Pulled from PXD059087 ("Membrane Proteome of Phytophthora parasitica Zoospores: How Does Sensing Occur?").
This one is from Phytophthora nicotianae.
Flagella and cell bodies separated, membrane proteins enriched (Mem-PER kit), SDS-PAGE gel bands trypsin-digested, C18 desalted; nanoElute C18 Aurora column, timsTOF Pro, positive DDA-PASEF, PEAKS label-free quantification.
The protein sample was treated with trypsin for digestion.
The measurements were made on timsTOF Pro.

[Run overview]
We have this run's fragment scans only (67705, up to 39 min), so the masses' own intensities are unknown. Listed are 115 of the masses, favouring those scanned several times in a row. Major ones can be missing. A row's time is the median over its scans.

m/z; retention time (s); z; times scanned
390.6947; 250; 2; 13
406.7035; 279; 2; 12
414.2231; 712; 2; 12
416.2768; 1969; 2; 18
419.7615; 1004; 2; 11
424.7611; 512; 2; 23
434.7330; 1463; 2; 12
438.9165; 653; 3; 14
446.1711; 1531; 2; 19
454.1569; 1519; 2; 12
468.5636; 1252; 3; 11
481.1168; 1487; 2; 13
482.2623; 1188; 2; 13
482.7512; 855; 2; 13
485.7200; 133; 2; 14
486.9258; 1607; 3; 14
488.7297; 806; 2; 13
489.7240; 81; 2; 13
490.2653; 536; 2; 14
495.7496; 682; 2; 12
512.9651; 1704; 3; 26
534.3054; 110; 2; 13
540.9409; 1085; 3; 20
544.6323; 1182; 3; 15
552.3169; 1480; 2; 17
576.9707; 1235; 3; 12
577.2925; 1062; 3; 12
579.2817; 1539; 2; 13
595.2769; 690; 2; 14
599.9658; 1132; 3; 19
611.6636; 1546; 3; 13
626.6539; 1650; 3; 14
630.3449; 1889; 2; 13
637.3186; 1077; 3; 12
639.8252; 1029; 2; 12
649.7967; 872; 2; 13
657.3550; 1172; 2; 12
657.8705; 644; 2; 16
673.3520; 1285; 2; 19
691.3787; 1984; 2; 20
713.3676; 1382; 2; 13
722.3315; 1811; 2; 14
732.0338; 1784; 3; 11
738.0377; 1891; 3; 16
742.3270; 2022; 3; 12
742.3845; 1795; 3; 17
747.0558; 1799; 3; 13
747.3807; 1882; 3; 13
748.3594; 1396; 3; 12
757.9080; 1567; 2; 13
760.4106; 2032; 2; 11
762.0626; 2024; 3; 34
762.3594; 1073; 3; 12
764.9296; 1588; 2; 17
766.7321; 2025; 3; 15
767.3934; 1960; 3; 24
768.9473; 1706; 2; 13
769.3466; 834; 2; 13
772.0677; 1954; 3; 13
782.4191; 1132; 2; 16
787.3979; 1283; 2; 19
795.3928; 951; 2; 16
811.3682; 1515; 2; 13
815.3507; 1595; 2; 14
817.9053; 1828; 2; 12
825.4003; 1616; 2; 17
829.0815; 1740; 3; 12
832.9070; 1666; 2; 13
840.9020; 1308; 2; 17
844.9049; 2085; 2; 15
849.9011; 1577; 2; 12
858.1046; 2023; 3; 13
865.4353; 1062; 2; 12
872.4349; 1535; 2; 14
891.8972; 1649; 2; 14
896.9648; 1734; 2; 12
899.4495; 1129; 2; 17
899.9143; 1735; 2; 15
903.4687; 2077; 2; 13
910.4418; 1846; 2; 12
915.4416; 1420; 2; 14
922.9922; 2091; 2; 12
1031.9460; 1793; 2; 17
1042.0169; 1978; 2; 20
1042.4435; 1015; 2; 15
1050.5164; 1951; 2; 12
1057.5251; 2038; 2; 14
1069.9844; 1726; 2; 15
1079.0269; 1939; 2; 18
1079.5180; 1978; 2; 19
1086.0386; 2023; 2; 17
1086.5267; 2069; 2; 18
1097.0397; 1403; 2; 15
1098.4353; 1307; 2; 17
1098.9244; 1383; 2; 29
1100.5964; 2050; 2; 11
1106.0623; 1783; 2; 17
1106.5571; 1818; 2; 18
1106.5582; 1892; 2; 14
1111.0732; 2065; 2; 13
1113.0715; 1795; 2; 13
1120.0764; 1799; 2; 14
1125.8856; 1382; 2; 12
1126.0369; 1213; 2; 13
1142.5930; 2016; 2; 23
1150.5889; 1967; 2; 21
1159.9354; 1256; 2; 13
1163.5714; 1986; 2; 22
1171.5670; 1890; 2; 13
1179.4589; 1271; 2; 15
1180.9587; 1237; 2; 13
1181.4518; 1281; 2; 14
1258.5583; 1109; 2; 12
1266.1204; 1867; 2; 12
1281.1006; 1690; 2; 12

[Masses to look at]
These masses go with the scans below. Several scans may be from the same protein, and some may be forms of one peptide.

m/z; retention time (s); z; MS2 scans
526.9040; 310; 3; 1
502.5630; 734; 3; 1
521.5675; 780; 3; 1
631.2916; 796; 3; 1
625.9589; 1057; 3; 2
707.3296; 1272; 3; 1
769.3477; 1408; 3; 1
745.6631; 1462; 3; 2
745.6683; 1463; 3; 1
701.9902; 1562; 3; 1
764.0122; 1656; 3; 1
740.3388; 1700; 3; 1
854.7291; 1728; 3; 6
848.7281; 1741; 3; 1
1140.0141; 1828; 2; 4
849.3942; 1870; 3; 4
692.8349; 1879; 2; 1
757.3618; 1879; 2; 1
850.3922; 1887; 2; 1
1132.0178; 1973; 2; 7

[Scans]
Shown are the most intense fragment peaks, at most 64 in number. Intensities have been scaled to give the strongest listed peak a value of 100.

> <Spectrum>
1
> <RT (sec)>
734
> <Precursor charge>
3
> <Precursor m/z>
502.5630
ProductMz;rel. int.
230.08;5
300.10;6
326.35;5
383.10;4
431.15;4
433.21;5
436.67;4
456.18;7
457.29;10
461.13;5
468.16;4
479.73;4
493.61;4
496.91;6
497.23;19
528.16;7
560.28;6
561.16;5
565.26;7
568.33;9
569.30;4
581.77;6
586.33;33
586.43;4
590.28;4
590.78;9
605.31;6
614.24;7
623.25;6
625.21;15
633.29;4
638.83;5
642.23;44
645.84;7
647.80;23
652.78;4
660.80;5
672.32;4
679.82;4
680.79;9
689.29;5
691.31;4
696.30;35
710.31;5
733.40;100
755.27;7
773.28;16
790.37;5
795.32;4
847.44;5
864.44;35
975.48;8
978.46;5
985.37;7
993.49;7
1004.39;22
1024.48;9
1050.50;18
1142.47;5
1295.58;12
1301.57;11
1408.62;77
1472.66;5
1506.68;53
Matched peaks:
int ND	230.08
y4	457.29
y5-H2O	568.33
y5-NH3	569.30
y10-NH3^2	581.77
y5	586.33
y10^2	590.28
a6	614.24
b6-NH3	625.21
b6	642.23
y11^2	647.80
y12-NH3^2	696.30
y6	733.40
b7-H2O	755.27
b7	773.28
y7	864.44
y8-H2O	975.48
y8	993.49
y9	1050.50
y12	1408.62
Match: PNDEGEMFERPGK
Certainty: 99%
Protein: Cytochrome c1 (AM587_10009228, A0A0W8CW94)

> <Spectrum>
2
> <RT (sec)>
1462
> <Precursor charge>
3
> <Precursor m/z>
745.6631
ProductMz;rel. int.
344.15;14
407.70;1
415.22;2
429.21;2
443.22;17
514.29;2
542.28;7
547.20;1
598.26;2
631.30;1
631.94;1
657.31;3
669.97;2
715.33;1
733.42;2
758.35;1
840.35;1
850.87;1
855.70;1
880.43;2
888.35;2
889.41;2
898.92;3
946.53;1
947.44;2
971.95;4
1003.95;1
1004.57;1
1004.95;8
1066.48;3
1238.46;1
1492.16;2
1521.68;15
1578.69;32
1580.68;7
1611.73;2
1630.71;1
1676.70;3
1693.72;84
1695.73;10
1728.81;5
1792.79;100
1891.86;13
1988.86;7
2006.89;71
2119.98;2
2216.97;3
Matched peaks:
b3	344.15
b4	443.22
a5	514.29
b5	542.28
b6	657.31
y7	880.43
y18-CH4SO^2	971.95
y18^2	1003.95
y13	1521.68
y14	1578.69
y15-NH3	1676.70
y15	1693.72
y16	1792.79
y17	1891.86
y18-H2O	1988.86
y18	2006.89
y19	2119.98
Match: DIDVVDGPNDEGEM(+15.99)FERPGK
Certainty: 55%
Lower-ranked matches: DIDVVDGPNDEGEMFERP(+15.99)GK 35%
These differ only in where the modification sits.
Protein: Cytochrome c1 (AM587_10009228, A0A0W8CW94)

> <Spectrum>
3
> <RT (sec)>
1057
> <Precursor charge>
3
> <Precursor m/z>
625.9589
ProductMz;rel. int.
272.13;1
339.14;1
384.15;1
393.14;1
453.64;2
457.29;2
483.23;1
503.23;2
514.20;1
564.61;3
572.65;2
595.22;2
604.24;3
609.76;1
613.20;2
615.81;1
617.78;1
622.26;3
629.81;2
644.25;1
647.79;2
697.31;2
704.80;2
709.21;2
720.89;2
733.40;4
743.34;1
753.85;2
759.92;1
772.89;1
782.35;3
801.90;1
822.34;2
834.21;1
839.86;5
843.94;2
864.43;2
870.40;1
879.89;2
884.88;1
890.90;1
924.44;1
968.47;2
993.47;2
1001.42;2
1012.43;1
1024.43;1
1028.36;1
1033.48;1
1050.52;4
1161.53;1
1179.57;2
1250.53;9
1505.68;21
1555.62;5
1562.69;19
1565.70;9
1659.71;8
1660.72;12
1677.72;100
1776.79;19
Compared with scan 1, this peptide measures about 370.19 Da heavier. Shared peaks include that scan's y4, y6, y7, y8, y9 and y11^2. Moved by the same mass: scan 1's b6 to 1012.43 (b10 here).
Matched peaks:
int DGPN	384.15
y4	457.29
y11^2	647.79
b7	697.31
y12^2	704.80
y6	733.40
y7	864.43
y16-H2O^2	879.89
y8	993.47
b10	1012.43
y9-NH3	1033.48
y9	1050.52
y10-H2O	1161.53
y10	1179.57
y13	1505.68
y14	1562.69
y15-H2O	1659.71
y15-NH3	1660.72
y15	1677.72
y16	1776.79
Match: VVDGPNDEGEMFERPGK
Certainty: 99%
Protein: Cytochrome c1 (AM587_10009228, A0A0W8CW94)

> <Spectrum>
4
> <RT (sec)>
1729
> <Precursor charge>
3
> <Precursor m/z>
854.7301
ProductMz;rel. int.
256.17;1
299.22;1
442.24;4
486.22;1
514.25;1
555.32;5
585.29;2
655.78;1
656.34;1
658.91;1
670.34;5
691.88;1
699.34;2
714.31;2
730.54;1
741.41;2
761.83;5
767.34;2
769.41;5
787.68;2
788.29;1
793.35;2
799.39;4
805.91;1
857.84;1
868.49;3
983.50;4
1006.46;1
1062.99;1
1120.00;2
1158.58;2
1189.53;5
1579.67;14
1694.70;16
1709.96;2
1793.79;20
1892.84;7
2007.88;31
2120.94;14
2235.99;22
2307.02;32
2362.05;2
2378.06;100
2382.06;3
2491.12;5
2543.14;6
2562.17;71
Matched peaks:
b3	256.17
b5	442.24
b6	555.32
y11^2	655.78
b7	670.34
y13^2	761.83
b8	769.41
b9	868.49
b10	983.50
y22^2	1189.53
y14	1579.67
y15	1694.70
y16	1793.79
y17	1892.84
y18	2007.88
y19	2120.94
y20	2235.99
y21	2307.02
y22	2378.06
y23	2491.12
parent	2562.17
Match: AIAADIDVVDGPN(+0.98)DEGEM(+15.99)FERPGK
Certainty: 60%
Lower-ranked matches: AIAADIDVVDGPN(+0.98)DEGEMFERP(+15.99)GK 35%
These differ only in where the modification sits.
Protein: Cytochrome c1 (AM587_10009228, A0A0W8CW94)

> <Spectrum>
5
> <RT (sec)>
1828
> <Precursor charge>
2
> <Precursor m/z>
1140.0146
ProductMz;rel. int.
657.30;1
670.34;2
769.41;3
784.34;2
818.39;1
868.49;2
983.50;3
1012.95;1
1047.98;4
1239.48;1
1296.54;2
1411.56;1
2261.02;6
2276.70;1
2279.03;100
Matched peaks:
b7	670.34
b8	769.41
y6	784.34
b9	868.49
b10	983.50
y10	1239.48
y12	1411.56
Match: AIAADIDVVDGPNDEGEM(+15.99)FER
Certainty: 90%
Protein: Cytochrome c1 (AM587_10009228, A0A0W8CW94)

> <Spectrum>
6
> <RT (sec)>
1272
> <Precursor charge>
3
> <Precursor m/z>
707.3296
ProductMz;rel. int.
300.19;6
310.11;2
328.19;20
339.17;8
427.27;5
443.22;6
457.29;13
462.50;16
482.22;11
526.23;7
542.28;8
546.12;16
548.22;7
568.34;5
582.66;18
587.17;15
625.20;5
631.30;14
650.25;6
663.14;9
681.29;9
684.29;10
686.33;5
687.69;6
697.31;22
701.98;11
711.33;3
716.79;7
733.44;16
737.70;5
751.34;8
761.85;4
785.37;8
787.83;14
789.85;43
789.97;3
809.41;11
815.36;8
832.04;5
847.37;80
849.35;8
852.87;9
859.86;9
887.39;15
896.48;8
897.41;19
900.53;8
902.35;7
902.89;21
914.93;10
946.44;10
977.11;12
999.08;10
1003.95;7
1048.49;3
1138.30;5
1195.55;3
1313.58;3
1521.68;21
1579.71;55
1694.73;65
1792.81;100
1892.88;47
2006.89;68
Matched peaks:
a3	300.19
b3	328.19
b4	427.27
y4	457.29
b5	542.28
y5-H2O	568.34
y17^3	631.30
y14^2	789.85
y15-CH4SO^2	815.36
y15^2	847.37
y17^2	946.44
y18^2	1003.95
y9-H2O	1048.49
y10	1195.55
y13	1521.68
y16	1792.81
y18	2006.89
Match: IDVVDGPNDEGEM(+15.99)FERPGK
Certainty: 90%
Protein: Cytochrome c1 (AM587_10009228, A0A0W8CW94)

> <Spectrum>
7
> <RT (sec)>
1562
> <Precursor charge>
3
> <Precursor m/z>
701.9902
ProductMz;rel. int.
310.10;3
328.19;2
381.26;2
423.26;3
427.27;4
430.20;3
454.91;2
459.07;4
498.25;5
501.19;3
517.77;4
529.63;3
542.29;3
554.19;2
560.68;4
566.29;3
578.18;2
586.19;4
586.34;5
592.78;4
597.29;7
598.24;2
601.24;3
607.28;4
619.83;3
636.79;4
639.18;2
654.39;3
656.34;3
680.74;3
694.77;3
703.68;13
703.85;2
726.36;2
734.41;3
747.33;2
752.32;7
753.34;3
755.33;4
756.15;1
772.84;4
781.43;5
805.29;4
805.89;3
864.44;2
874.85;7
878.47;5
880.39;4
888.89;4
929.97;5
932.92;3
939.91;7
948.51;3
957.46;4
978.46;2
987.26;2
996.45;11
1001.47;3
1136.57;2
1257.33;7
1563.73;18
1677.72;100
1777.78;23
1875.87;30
Relative to scan 6, this peptide measures about 16.02 Da lighter. Shared peaks include scan 6's b3, b4 and b5.
Matched peaks:
b3	328.19
b4	427.27
b5	542.29
y5	586.34
y13^2	753.34
y14-H2O^2	772.84
y7	864.44
y16-NH3^2	880.39
y16^2	888.89
y15	1677.72
y17	1875.87
Match: IDVVDGPNDEGEMFERPGK
Certainty: 60%
Lower-ranked matches: something unlisted 40%
Protein: Cytochrome c1 (AM587_10009228, A0A0W8CW94), if the peptide is right

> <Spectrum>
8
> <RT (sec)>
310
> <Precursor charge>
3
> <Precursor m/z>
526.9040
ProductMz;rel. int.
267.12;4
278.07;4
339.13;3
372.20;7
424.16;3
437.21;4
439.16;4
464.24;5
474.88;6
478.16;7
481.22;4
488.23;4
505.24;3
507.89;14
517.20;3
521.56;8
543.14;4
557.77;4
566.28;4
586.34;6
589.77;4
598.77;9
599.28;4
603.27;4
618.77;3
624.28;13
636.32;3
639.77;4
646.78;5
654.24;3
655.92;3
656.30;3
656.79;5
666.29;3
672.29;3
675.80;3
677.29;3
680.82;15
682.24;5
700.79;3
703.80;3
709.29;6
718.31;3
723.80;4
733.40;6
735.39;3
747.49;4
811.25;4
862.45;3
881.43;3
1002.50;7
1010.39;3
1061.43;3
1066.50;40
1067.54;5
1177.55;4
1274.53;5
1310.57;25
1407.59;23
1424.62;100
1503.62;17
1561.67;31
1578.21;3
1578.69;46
Matched peaks:
int EM(+15.99)F	424.16
y8^2	505.24
y13^3	507.89
y10-NH3^2	589.77
b11^2	639.77
y11-H2O^2	646.78
b7-NH3	682.24
y12-H2O^2	703.80
y6	733.40
y9-CH4SO	1002.50
y9	1066.50
y10-H2O	1177.55
y11	1310.57
y12-NH3	1407.59
y12	1424.62
parent	1578.69
Match: GPNDEGEM(+15.99)FERPGK
Certainty: 45%
Lower-ranked matches: something unlisted 55%
Protein: Cytochrome c1 (AM587_10009228, A0A0W8CW94), if the peptide is right

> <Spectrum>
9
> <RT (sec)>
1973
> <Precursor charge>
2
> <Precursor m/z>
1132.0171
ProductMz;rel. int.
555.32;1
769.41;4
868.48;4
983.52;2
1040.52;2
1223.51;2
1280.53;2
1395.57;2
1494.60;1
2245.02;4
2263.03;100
Against scan 5, the neutral mass is about 15.99 Da lighter. The peaks in common include that scan's b8, b9 and b10. Moved by the same mass: scan 5's y12 to 1395.57.
Matched peaks:
b6	555.32
b8	769.41
b9	868.48
b10	983.52
b11	1040.52
y10	1223.51
y11	1280.53
y12	1395.57
y13	1494.60
parent	2263.03
Match: AIAADIDVVDGPNDEGEMFER
Certainty: 90%
Protein: Cytochrome c1 (AM587_10009228, A0A0W8CW94)

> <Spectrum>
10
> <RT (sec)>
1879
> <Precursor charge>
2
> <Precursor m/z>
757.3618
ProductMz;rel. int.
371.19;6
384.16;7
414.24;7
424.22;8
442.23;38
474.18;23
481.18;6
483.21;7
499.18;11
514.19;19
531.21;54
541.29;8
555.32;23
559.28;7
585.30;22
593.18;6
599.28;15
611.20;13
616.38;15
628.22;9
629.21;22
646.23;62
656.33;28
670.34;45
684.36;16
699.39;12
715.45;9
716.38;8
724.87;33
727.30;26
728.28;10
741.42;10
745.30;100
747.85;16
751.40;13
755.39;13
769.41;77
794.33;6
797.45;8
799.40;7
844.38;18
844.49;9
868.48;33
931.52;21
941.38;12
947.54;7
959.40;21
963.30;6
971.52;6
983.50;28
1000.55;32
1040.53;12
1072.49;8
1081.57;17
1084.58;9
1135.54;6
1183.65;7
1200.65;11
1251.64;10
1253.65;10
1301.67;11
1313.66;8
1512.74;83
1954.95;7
Relative to scan 9, this peptide measures about 749.31 Da lighter. The peaks in common include that scan's b6, b8, b9, b10 and b11. Shifted by that mass: that scan's y11 to 531.21 (y5 here), y13 to 745.30 (y7 here).
Matched peaks:
b5-H2O	424.22
b5	442.23
y4	474.18
y5-NH3	514.19
y5	531.21
b6	555.32
y6-H2O	628.22
y6-NH3	629.21
y6	646.23
b7	670.34
y7-H2O	727.30
y7-NH3	728.28
a8	741.42
y7	745.30
b8-H2O	751.40
b8	769.41
y8	844.38
b9	868.48
y9-H2O	941.38
y9	959.40
b10	983.50
b11	1040.53
y10	1072.49
b13	1251.64
Match: AIAADIDVVDGPNDE
Certainty: 99%
Protein: Cytochrome c1 (AM587_10009228, A0A0W8CW94)

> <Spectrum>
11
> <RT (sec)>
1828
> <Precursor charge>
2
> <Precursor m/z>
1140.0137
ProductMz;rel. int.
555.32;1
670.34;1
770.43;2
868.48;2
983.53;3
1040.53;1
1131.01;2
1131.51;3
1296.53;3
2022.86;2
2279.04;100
Against scan 9, this peptide measures about 15.99 Da heavier. Shared peaks include scan 9's b6, b9, b10 and b11. Shifted by that mass: that scan's y11 to 1296.53.
Matched peaks:
b6	555.32
b7	670.34
b9	868.48
b10	983.53
b11	1040.53
parent-H2O^2	1131.01
parent-NH3^2	1131.51
y11	1296.53
parent	2279.04
Match: AIAADIDVVDGPNDEGEM(+15.99)FER
Certainty: 85%
Lower-ranked matches: AIAADIDVVDGP(+15.99)NDEGEMFER 5%
These differ only in where the modification sits.
Protein: Cytochrome c1 (AM587_10009228, A0A0W8CW94)

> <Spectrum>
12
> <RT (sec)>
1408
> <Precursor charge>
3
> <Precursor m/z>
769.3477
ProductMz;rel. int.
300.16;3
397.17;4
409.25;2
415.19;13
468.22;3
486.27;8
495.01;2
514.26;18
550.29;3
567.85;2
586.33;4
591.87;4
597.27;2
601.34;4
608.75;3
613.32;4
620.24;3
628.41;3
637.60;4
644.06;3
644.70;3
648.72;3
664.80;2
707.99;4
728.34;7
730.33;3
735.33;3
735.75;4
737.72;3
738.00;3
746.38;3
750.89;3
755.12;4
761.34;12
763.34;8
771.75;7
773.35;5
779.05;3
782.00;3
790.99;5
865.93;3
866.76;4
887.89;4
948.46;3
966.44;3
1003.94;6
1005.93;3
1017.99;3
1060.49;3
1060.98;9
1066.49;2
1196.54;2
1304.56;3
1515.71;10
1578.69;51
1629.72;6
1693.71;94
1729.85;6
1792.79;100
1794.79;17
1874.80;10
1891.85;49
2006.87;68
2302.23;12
Compared with scan 6, this peptide measures about 186.05 Da heavier. Recurring here: that scan's y16, y18 and y18^2. Moved by the same mass: scan 6's b4 to 613.32 (b6 here).
Matched peaks:
b4-H2O	397.17
b4	415.19
y5	586.33
b6	613.32
y13^2	761.34
parent-H2O^3	763.34
y16-H2O^2	887.89
y18^2	1003.94
y19^2	1060.49
y9	1066.49
y14	1578.69
y15-CH4SO	1629.72
y15	1693.71
y16	1792.79
y17	1891.85
y18	2006.87
Match: ADIDVVDGPNDEGEM(+15.99)FERPGK
Certainty: 90%
Protein: Cytochrome c1 (AM587_10009228, A0A0W8CW94)

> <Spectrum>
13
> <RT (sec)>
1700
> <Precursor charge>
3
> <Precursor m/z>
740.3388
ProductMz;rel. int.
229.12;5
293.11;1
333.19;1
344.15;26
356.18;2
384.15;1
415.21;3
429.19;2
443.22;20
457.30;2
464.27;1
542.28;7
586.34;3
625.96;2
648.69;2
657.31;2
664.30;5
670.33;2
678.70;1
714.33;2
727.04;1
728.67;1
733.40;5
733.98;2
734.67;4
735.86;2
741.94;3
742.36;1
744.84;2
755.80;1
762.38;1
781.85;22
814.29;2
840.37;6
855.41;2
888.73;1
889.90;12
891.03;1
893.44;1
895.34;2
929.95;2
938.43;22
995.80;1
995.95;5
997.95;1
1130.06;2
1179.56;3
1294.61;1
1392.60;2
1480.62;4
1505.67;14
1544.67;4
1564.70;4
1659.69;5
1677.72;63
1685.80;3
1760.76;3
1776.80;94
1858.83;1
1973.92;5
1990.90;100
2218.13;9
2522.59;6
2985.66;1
Against scan 3, this peptide measures about 343.14 Da heavier. Shared peaks include that scan's y6, y10, y13, y15 and y16.
Matched peaks:
b2	229.12
b3	344.15
b4	443.22
b5	542.28
y5	586.34
y17^3	625.96
b6	657.31
y18^3	664.30
b7	714.33
y6	733.40
parent-NH3^3	734.67
y14^2	781.85
y17^2	938.43
y18^2	995.95
y10	1179.56
y13	1505.67
y14-H2O	1544.67
y15-H2O	1659.69
y15	1677.72
y16	1776.80
y17-NH3	1858.83
y18	1990.90
Match: DIDVVDGPNDEGEMFERPGK
Certainty: 90%
Protein: Cytochrome c1 (AM587_10009228, A0A0W8CW94)

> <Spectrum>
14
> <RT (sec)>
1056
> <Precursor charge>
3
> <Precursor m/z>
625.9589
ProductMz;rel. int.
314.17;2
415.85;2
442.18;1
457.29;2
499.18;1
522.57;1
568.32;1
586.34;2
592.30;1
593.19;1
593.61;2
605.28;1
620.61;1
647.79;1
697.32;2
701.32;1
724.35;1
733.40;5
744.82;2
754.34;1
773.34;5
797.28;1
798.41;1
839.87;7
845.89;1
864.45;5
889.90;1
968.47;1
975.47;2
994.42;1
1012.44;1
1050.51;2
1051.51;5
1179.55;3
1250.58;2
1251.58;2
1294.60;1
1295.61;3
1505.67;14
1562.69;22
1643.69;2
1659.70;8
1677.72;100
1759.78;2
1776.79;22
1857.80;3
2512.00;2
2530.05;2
The same precursor as scan 3 and at about the same time. Shared peaks include scan 3's y7, y9, y10, y11^2, y13, y14, y15 and y16.
Matched peaks:
b3	314.17
y4	457.29
y5-H2O	568.32
y11^2	647.79
b7	697.32
y6	733.40
y13-NH3^2	744.82
y14-NH3^2	773.34
y7	864.45
y8-H2O	975.47
b10-H2O	994.42
y9	1050.51
y10	1179.55
y13	1505.67
y14	1562.69
y15-H2O	1659.70
y15	1677.72
y16-NH3	1759.78
y16	1776.79
Match: VVDGPNDEGEMFERPGK
Certainty: 99%
Protein: Cytochrome c1 (AM587_10009228, A0A0W8CW94)

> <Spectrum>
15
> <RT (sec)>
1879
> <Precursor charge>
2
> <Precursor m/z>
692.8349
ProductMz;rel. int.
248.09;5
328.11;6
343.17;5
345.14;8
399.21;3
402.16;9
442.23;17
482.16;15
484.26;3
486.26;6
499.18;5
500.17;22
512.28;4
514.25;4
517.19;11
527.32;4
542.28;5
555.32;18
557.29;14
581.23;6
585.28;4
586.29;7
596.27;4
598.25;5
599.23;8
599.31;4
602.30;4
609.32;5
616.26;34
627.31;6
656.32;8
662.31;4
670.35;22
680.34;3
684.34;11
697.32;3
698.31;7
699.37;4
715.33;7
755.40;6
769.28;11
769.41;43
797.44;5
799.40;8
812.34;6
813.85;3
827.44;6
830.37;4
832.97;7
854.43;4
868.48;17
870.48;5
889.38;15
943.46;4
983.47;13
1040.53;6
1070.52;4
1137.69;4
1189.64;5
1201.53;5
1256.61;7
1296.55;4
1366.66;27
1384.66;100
Compared with scan 10, the neutral mass is about 129.05 Da lighter. Shared peaks include scan 10's b5, b6, b7, b8, b9 and b11. Shifted by that mass: that scan's y5 to 402.16 (y4 here), y6 to 517.19 (y5 here), y7 to 616.26 (y6 here), y8 to 715.33 (y7 here).
Matched peaks:
y2	248.09
y3-NH3	328.11
y3	345.14
y4	402.16
b5	442.23
y5-H2O	499.18
y5-NH3	500.17
y5	517.19
a6	527.32
b6	555.32
y6-H2O	598.25
y6-NH3	599.23
y6	616.26
b7	670.35
parent-NH3^2	684.34
y7-H2O	697.32
y7-NH3	698.31
y7	715.33
b8	769.41
y8-H2O	812.34
y8	830.37
b9	868.48
b11	1040.53
Match: AIAADIDVVDGPND
Certainty: 99%
Protein: Cytochrome c1 (AM587_10009228, A0A0W8CW94)

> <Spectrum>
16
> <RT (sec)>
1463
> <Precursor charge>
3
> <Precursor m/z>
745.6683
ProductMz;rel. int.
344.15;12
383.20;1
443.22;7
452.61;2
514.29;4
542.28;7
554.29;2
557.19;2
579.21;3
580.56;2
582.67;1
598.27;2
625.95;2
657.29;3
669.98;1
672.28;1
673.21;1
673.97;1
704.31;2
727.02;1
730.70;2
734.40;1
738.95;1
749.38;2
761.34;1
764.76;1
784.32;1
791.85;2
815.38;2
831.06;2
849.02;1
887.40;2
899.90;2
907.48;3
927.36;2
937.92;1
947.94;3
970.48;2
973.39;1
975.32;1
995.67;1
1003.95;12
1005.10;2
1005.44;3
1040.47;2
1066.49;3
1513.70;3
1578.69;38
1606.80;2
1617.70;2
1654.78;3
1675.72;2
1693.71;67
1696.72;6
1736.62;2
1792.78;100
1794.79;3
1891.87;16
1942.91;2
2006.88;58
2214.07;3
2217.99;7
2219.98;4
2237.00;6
Against scan 13, the neutral mass is about 15.99 Da heavier. The peaks in common include that scan's b3, b4 and b5. Moved by the same mass, divided by the ion's charge: scan 13's y15 to 1693.71, y16 to 1792.78, y18 to 2006.88, y18^2 to 1003.95.
Matched peaks:
b3	344.15
int ERP	383.20
b4	443.22
a5	514.29
b5	542.28
y10^2	598.27
y13^2	761.34
y17-NH3^2	937.92
y18^2	1003.95
b10	1040.47
y9	1066.49
y14	1578.69
y15-H2O	1675.72
y15	1693.71
y16	1792.78
y17	1891.87
y18	2006.88
Match: DIDVVDGPNDEGEM(+15.99)FERPGK
Certainty: 65%
Lower-ranked matches: DIDVVDGPNDEGEMFERP(+15.99)GK 25%
These differ only in where the modification sits.
Protein: Cytochrome c1 (AM587_10009228, A0A0W8CW94)

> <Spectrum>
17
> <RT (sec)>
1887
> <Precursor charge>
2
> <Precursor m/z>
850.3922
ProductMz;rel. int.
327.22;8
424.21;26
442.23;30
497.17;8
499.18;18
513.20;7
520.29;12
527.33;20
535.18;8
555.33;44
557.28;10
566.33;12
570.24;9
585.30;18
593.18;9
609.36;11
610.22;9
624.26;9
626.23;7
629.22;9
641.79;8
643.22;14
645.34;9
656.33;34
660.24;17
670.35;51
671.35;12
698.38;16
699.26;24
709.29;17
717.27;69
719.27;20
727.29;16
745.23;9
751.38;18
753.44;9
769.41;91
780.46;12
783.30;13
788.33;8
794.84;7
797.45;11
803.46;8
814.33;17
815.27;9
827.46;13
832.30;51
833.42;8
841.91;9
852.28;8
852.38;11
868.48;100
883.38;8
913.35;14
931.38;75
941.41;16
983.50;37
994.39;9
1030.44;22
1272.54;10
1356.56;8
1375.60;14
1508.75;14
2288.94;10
Compared with scan 10, this peptide measures about 186.06 Da heavier. Recurring here: that scan's b5, b7, b8, b9 and b10. Moved by the same mass: scan 10's y4 to 660.24 (y6 here), y5 to 717.27 (y7 here), y6 to 832.30 (y8 here), y7 to 931.38 (y9 here), y8 to 1030.44 (y10 here).
Matched peaks:
b5	442.23
int PNDEG	513.20
y6-NH3	643.22
y6	660.24
b7	670.35
y7-H2O	699.26
y7	717.27
b8	769.41
y8-NH3	815.27
y8	832.30
b9	868.48
y9-H2O	913.35
y9	931.38
b10	983.50
y10	1030.44
y13-NH3	1356.56
Match: AIAADIDVVDGPNDEGE
Certainty: 90%
Protein: Cytochrome c1 (AM587_10009228, A0A0W8CW94)

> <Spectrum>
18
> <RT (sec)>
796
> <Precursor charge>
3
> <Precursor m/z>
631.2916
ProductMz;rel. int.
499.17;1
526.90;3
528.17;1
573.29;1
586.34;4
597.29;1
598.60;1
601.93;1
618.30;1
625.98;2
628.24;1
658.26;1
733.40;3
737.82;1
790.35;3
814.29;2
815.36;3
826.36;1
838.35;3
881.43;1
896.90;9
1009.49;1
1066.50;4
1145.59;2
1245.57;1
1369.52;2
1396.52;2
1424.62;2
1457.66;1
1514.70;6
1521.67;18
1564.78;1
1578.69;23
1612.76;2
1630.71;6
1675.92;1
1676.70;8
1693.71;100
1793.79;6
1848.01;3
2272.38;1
Compared with scan 3, this peptide measures about 16.00 Da heavier. Recurring here: that scan's y6. Shifted by that mass: scan 3's y9 to 1066.50, y13 to 1521.67, y14 to 1578.69, y15 to 1693.71.
Matched peaks:
y6	733.40
b8	826.36
y15-H2O^2	838.35
y16^2	896.90
y8	1009.49
y9	1066.50
y12	1424.62
y13-CH4SO	1457.66
y13	1521.67
y14	1578.69
y15-NH3	1676.70
y15	1693.71
Match: VVDGPNDEGEM(+15.99)FERPGK
Certainty: 95%
Protein: Cytochrome c1 (AM587_10009228, A0A0W8CW94)

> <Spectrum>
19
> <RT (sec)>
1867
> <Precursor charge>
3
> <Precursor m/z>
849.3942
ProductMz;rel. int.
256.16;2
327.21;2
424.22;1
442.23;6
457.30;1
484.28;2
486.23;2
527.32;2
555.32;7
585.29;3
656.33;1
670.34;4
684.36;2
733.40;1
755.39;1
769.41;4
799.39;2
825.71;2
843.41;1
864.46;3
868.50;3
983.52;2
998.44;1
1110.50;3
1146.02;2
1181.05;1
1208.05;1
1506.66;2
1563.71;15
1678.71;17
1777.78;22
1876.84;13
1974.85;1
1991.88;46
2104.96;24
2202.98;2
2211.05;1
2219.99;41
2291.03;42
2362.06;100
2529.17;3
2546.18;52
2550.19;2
Relative to scan 9, this peptide measures about 283.14 Da heavier. Shared peaks include scan 9's b6, b8 and b10. Moved by the same mass: that scan's y10 to 1506.66 (y13 here), y12 to 1678.71 (y15 here), y13 to 1777.78 (y16 here).
Matched peaks:
b4	327.21
b5-H2O	424.22
b5	442.23
y4	457.30
a6	527.32
b6	555.32
b7	670.34
y6	733.40
b8	769.41
parent-H2O^3	843.41
y7	864.46
b10	983.52
y20^2	1110.50
y21^2	1146.02
y13	1506.66
y15	1678.71
y16	1777.78
y17	1876.84
y18-NH3	1974.85
y18	1991.88
y19	2104.96
y20-NH3	2202.98
y20	2219.99
y21	2291.03
y22	2362.06
parent	2546.18
Match: AIAADIDVVDGPN(+0.98)DEGEMFERPGK
Certainty: 85%
Lower-ranked matches: something unlisted 15%
Protein: Cytochrome c1 (AM587_10009228, A0A0W8CW94)

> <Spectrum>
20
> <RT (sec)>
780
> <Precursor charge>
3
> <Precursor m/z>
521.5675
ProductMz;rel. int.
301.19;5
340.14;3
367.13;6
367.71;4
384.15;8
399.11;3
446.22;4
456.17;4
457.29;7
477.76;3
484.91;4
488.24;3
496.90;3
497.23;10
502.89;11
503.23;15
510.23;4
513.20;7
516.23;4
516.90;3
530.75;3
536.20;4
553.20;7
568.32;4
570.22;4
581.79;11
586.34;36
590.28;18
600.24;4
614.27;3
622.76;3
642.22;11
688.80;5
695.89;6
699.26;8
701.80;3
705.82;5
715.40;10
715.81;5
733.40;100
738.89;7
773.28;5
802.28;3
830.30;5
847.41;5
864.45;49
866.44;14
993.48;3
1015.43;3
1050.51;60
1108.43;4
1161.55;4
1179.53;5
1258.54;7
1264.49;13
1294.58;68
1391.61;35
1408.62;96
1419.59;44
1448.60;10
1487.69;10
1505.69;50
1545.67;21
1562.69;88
Compared with scan 1, this peptide measures about 57.01 Da heavier. Recurring here: scan 1's y4, y5, y6, y7, y8, y9, y10^2 and y12. Shifted by that mass: that scan's b6 to 699.26 (b7 here), b7 to 830.30 (b8 here).
Matched peaks:
y3	301.19
b4-NH3	367.13
b4	384.15
int PNDE	456.17
y4	457.29
y8-H2O^2	488.24
b5	513.20
b6-NH3	553.20
y5-H2O	568.32
b6	570.22
y5	586.34
y10^2	590.28
b11-H2O^2	622.76
b7	699.26
y6-H2O	715.40
y6	733.40
b8	830.30
y7-NH3	847.41
y7	864.45
y8	993.48
y9	1050.51
y10-H2O	1161.55
y10	1179.53
y11	1294.58
y12-NH3	1391.61
y12	1408.62
y13-H2O	1487.69
y13	1505.69
parent	1562.69
Match: GPNDEGEMFERPGK
Certainty: 99%
Protein: Cytochrome c1 (AM587_10009228, A0A0W8CW94)

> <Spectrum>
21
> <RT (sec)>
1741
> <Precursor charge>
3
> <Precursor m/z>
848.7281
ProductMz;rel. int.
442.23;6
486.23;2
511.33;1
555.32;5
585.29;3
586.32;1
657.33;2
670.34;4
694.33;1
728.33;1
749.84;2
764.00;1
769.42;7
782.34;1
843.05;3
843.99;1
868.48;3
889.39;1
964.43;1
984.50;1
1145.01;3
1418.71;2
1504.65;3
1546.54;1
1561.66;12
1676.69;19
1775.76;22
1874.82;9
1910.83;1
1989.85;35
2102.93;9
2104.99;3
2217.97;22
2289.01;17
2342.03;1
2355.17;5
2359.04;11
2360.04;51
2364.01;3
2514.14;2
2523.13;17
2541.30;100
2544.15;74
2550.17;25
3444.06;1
Matched peaks:
b5	442.23
b6	555.32
b7	670.34
b8	769.42
parent-NH3^3	843.05
b9	868.48
y21^2	1145.01
y13	1504.65
y14	1561.66
y15	1676.69
y16	1775.76
y17	1874.82
y18	1989.85
y19	2102.93
y20	2217.97
y21	2289.01
y22-H2O	2342.03
y22	2360.04
parent	2544.15
Match: AIAADIDVVDGPN(-17.03)DEGEM(+15.99)FERPGK
Certainty: 20%
Lower-ranked matches: AIAADIDVVDGPN(-17.03)DEGEMFERP(+15.99)GK 10%; something unlisted 70%
These differ only in where the modification sits.
Protein: Cytochrome c1 (AM587_10009228, A0A0W8CW94), if the peptide is right

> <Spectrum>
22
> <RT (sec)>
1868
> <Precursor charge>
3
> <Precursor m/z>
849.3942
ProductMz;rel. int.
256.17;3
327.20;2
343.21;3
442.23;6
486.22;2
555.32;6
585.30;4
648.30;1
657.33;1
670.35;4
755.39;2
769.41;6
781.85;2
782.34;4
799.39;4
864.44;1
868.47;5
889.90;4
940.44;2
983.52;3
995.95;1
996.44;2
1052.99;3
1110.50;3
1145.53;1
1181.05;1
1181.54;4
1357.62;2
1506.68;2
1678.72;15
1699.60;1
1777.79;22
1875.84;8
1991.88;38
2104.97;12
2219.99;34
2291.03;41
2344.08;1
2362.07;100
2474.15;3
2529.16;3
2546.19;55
Same precursor as scan 19 and at about the same time. The peaks in common include scan 19's y15, y16, y18, y19, y20, y20^2, y21 and y22.
Matched peaks:
b3	256.17
b4	327.20
b5	442.23
b6	555.32
b7	670.35
b8	769.41
y14^2	782.34
y7	864.44
b9	868.47
b10	983.52
y18^2	996.44
y19^2	1052.99
y20^2	1110.50
y22^2	1181.54
y13	1506.68
y15	1678.72
y16	1777.79
y18	1991.88
y19	2104.97
y20	2219.99
y21	2291.03
y22-H2O	2344.08
y22	2362.07
parent	2546.19
Match: AIAADIDVVDGPN(+0.98)DEGEMFERPGK
Certainty: 70%
Lower-ranked matches: something unlisted 30%
Protein: Cytochrome c1 (AM587_10009228, A0A0W8CW94), if the peptide is right

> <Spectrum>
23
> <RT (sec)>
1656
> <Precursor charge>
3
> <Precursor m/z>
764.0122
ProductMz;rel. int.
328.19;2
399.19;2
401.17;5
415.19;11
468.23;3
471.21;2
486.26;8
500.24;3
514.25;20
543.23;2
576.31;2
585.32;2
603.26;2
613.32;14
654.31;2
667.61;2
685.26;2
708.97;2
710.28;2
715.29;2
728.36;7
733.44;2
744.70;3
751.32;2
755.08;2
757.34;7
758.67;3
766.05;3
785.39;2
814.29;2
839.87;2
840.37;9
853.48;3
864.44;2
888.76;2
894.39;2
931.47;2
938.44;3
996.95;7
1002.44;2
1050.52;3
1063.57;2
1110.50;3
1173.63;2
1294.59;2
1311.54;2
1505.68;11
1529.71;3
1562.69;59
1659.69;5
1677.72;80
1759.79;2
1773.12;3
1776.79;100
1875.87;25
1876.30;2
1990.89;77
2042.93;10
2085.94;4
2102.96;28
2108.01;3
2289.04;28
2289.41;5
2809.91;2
Against scan 12, the neutral mass is about 16.01 Da lighter. Recurring here: scan 12's b4 and b6. Shifted by that mass: scan 12's y14 to 1562.69, y15 to 1677.72, y16 to 1776.79, y17 to 1875.87, y18 to 1990.89.
Matched peaks:
int IDV	328.19
b4	415.19
a5	486.26
b5	514.25
a6	585.32
b6	613.32
b7	728.36
y7	864.44
y17^2	938.44
y9	1050.52
y11	1294.59
y13	1505.68
y14	1562.69
y15-H2O	1659.69
y15	1677.72
y16-NH3	1759.79
y16	1776.79
y17	1875.87
y18	1990.89
y19-H2O	2085.94
Match: ADIDVVDGPNDEGEMFERPGK
Certainty: 90%
Protein: Cytochrome c1 (AM587_10009228, A0A0W8CW94)

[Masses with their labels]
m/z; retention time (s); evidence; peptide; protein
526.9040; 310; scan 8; GPNDEGEM(+15.99)FERPGK (only a guess); Cytochrome c1 (A0A0W8CW94), if the peptide is right
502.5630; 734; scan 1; PNDEGEMFERPGK; Cytochrome c1 (A0A0W8CW94)
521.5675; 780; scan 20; GPNDEGEMFERPGK; Cytochrome c1 (A0A0W8CW94)
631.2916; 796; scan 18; VVDGPNDEGEM(+15.99)FERPGK; Cytochrome c1 (A0A0W8CW94)
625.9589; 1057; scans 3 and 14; VVDGPNDEGEMFERPGK; Cytochrome c1 (A0A0W8CW94)
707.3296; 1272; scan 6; IDVVDGPNDEGEM(+15.99)FERPGK; Cytochrome c1 (A0A0W8CW94)
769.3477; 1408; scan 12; ADIDVVDGPNDEGEM(+15.99)FERPGK; Cytochrome c1 (A0A0W8CW94)
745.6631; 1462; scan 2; DIDVVDGPNDEGEM(+15.99)FERPGK (site uncertain); Cytochrome c1 (A0A0W8CW94)
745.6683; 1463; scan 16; DIDVVDGPNDEGEM(+15.99)FERPGK (site uncertain); Cytochrome c1 (A0A0W8CW94)
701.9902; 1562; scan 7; IDVVDGPNDEGEMFERPGK (uncertain); Cytochrome c1 (A0A0W8CW94), if the peptide is right
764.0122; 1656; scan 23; ADIDVVDGPNDEGEMFERPGK; Cytochrome c1 (A0A0W8CW94)
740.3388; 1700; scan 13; DIDVVDGPNDEGEMFERPGK; Cytochrome c1 (A0A0W8CW94)
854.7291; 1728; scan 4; AIAADIDVVDGPN(+0.98)DEGEM(+15.99)FERPGK (site uncertain); Cytochrome c1 (A0A0W8CW94)
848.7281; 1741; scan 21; AIAADIDVVDGPN(-17.03)DEGEM(+15.99)FERPGK (only a guess); Cytochrome c1 (A0A0W8CW94), if the peptide is right
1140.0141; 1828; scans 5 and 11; AIAADIDVVDGPNDEGEM(+15.99)FER; Cytochrome c1 (A0A0W8CW94)
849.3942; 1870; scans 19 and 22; AIAADIDVVDGPN(+0.98)DEGEMFERPGK; Cytochrome c1 (A0A0W8CW94)
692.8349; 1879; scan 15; AIAADIDVVDGPND; Cytochrome c1 (A0A0W8CW94)
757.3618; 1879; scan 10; AIAADIDVVDGPNDE; Cytochrome c1 (A0A0W8CW94)
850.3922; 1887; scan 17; AIAADIDVVDGPNDEGE; Cytochrome c1 (A0A0W8CW94)
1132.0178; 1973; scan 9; AIAADIDVVDGPNDEGEMFER; Cytochrome c1 (A0A0W8CW94)

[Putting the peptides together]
- Scans 1, 2, 3, 4, 5, 6, 9, 10, 11, 12, 13, 14, 15, 16, 17, 18, 19, 20 and 23: 11 peptides of Cytochrome c1 (AM587_10009228, A0A0W8CW94). These scans cover residues 121-144 of its 297 residues. Scans 7, 8, 21 and 22 may belong here too.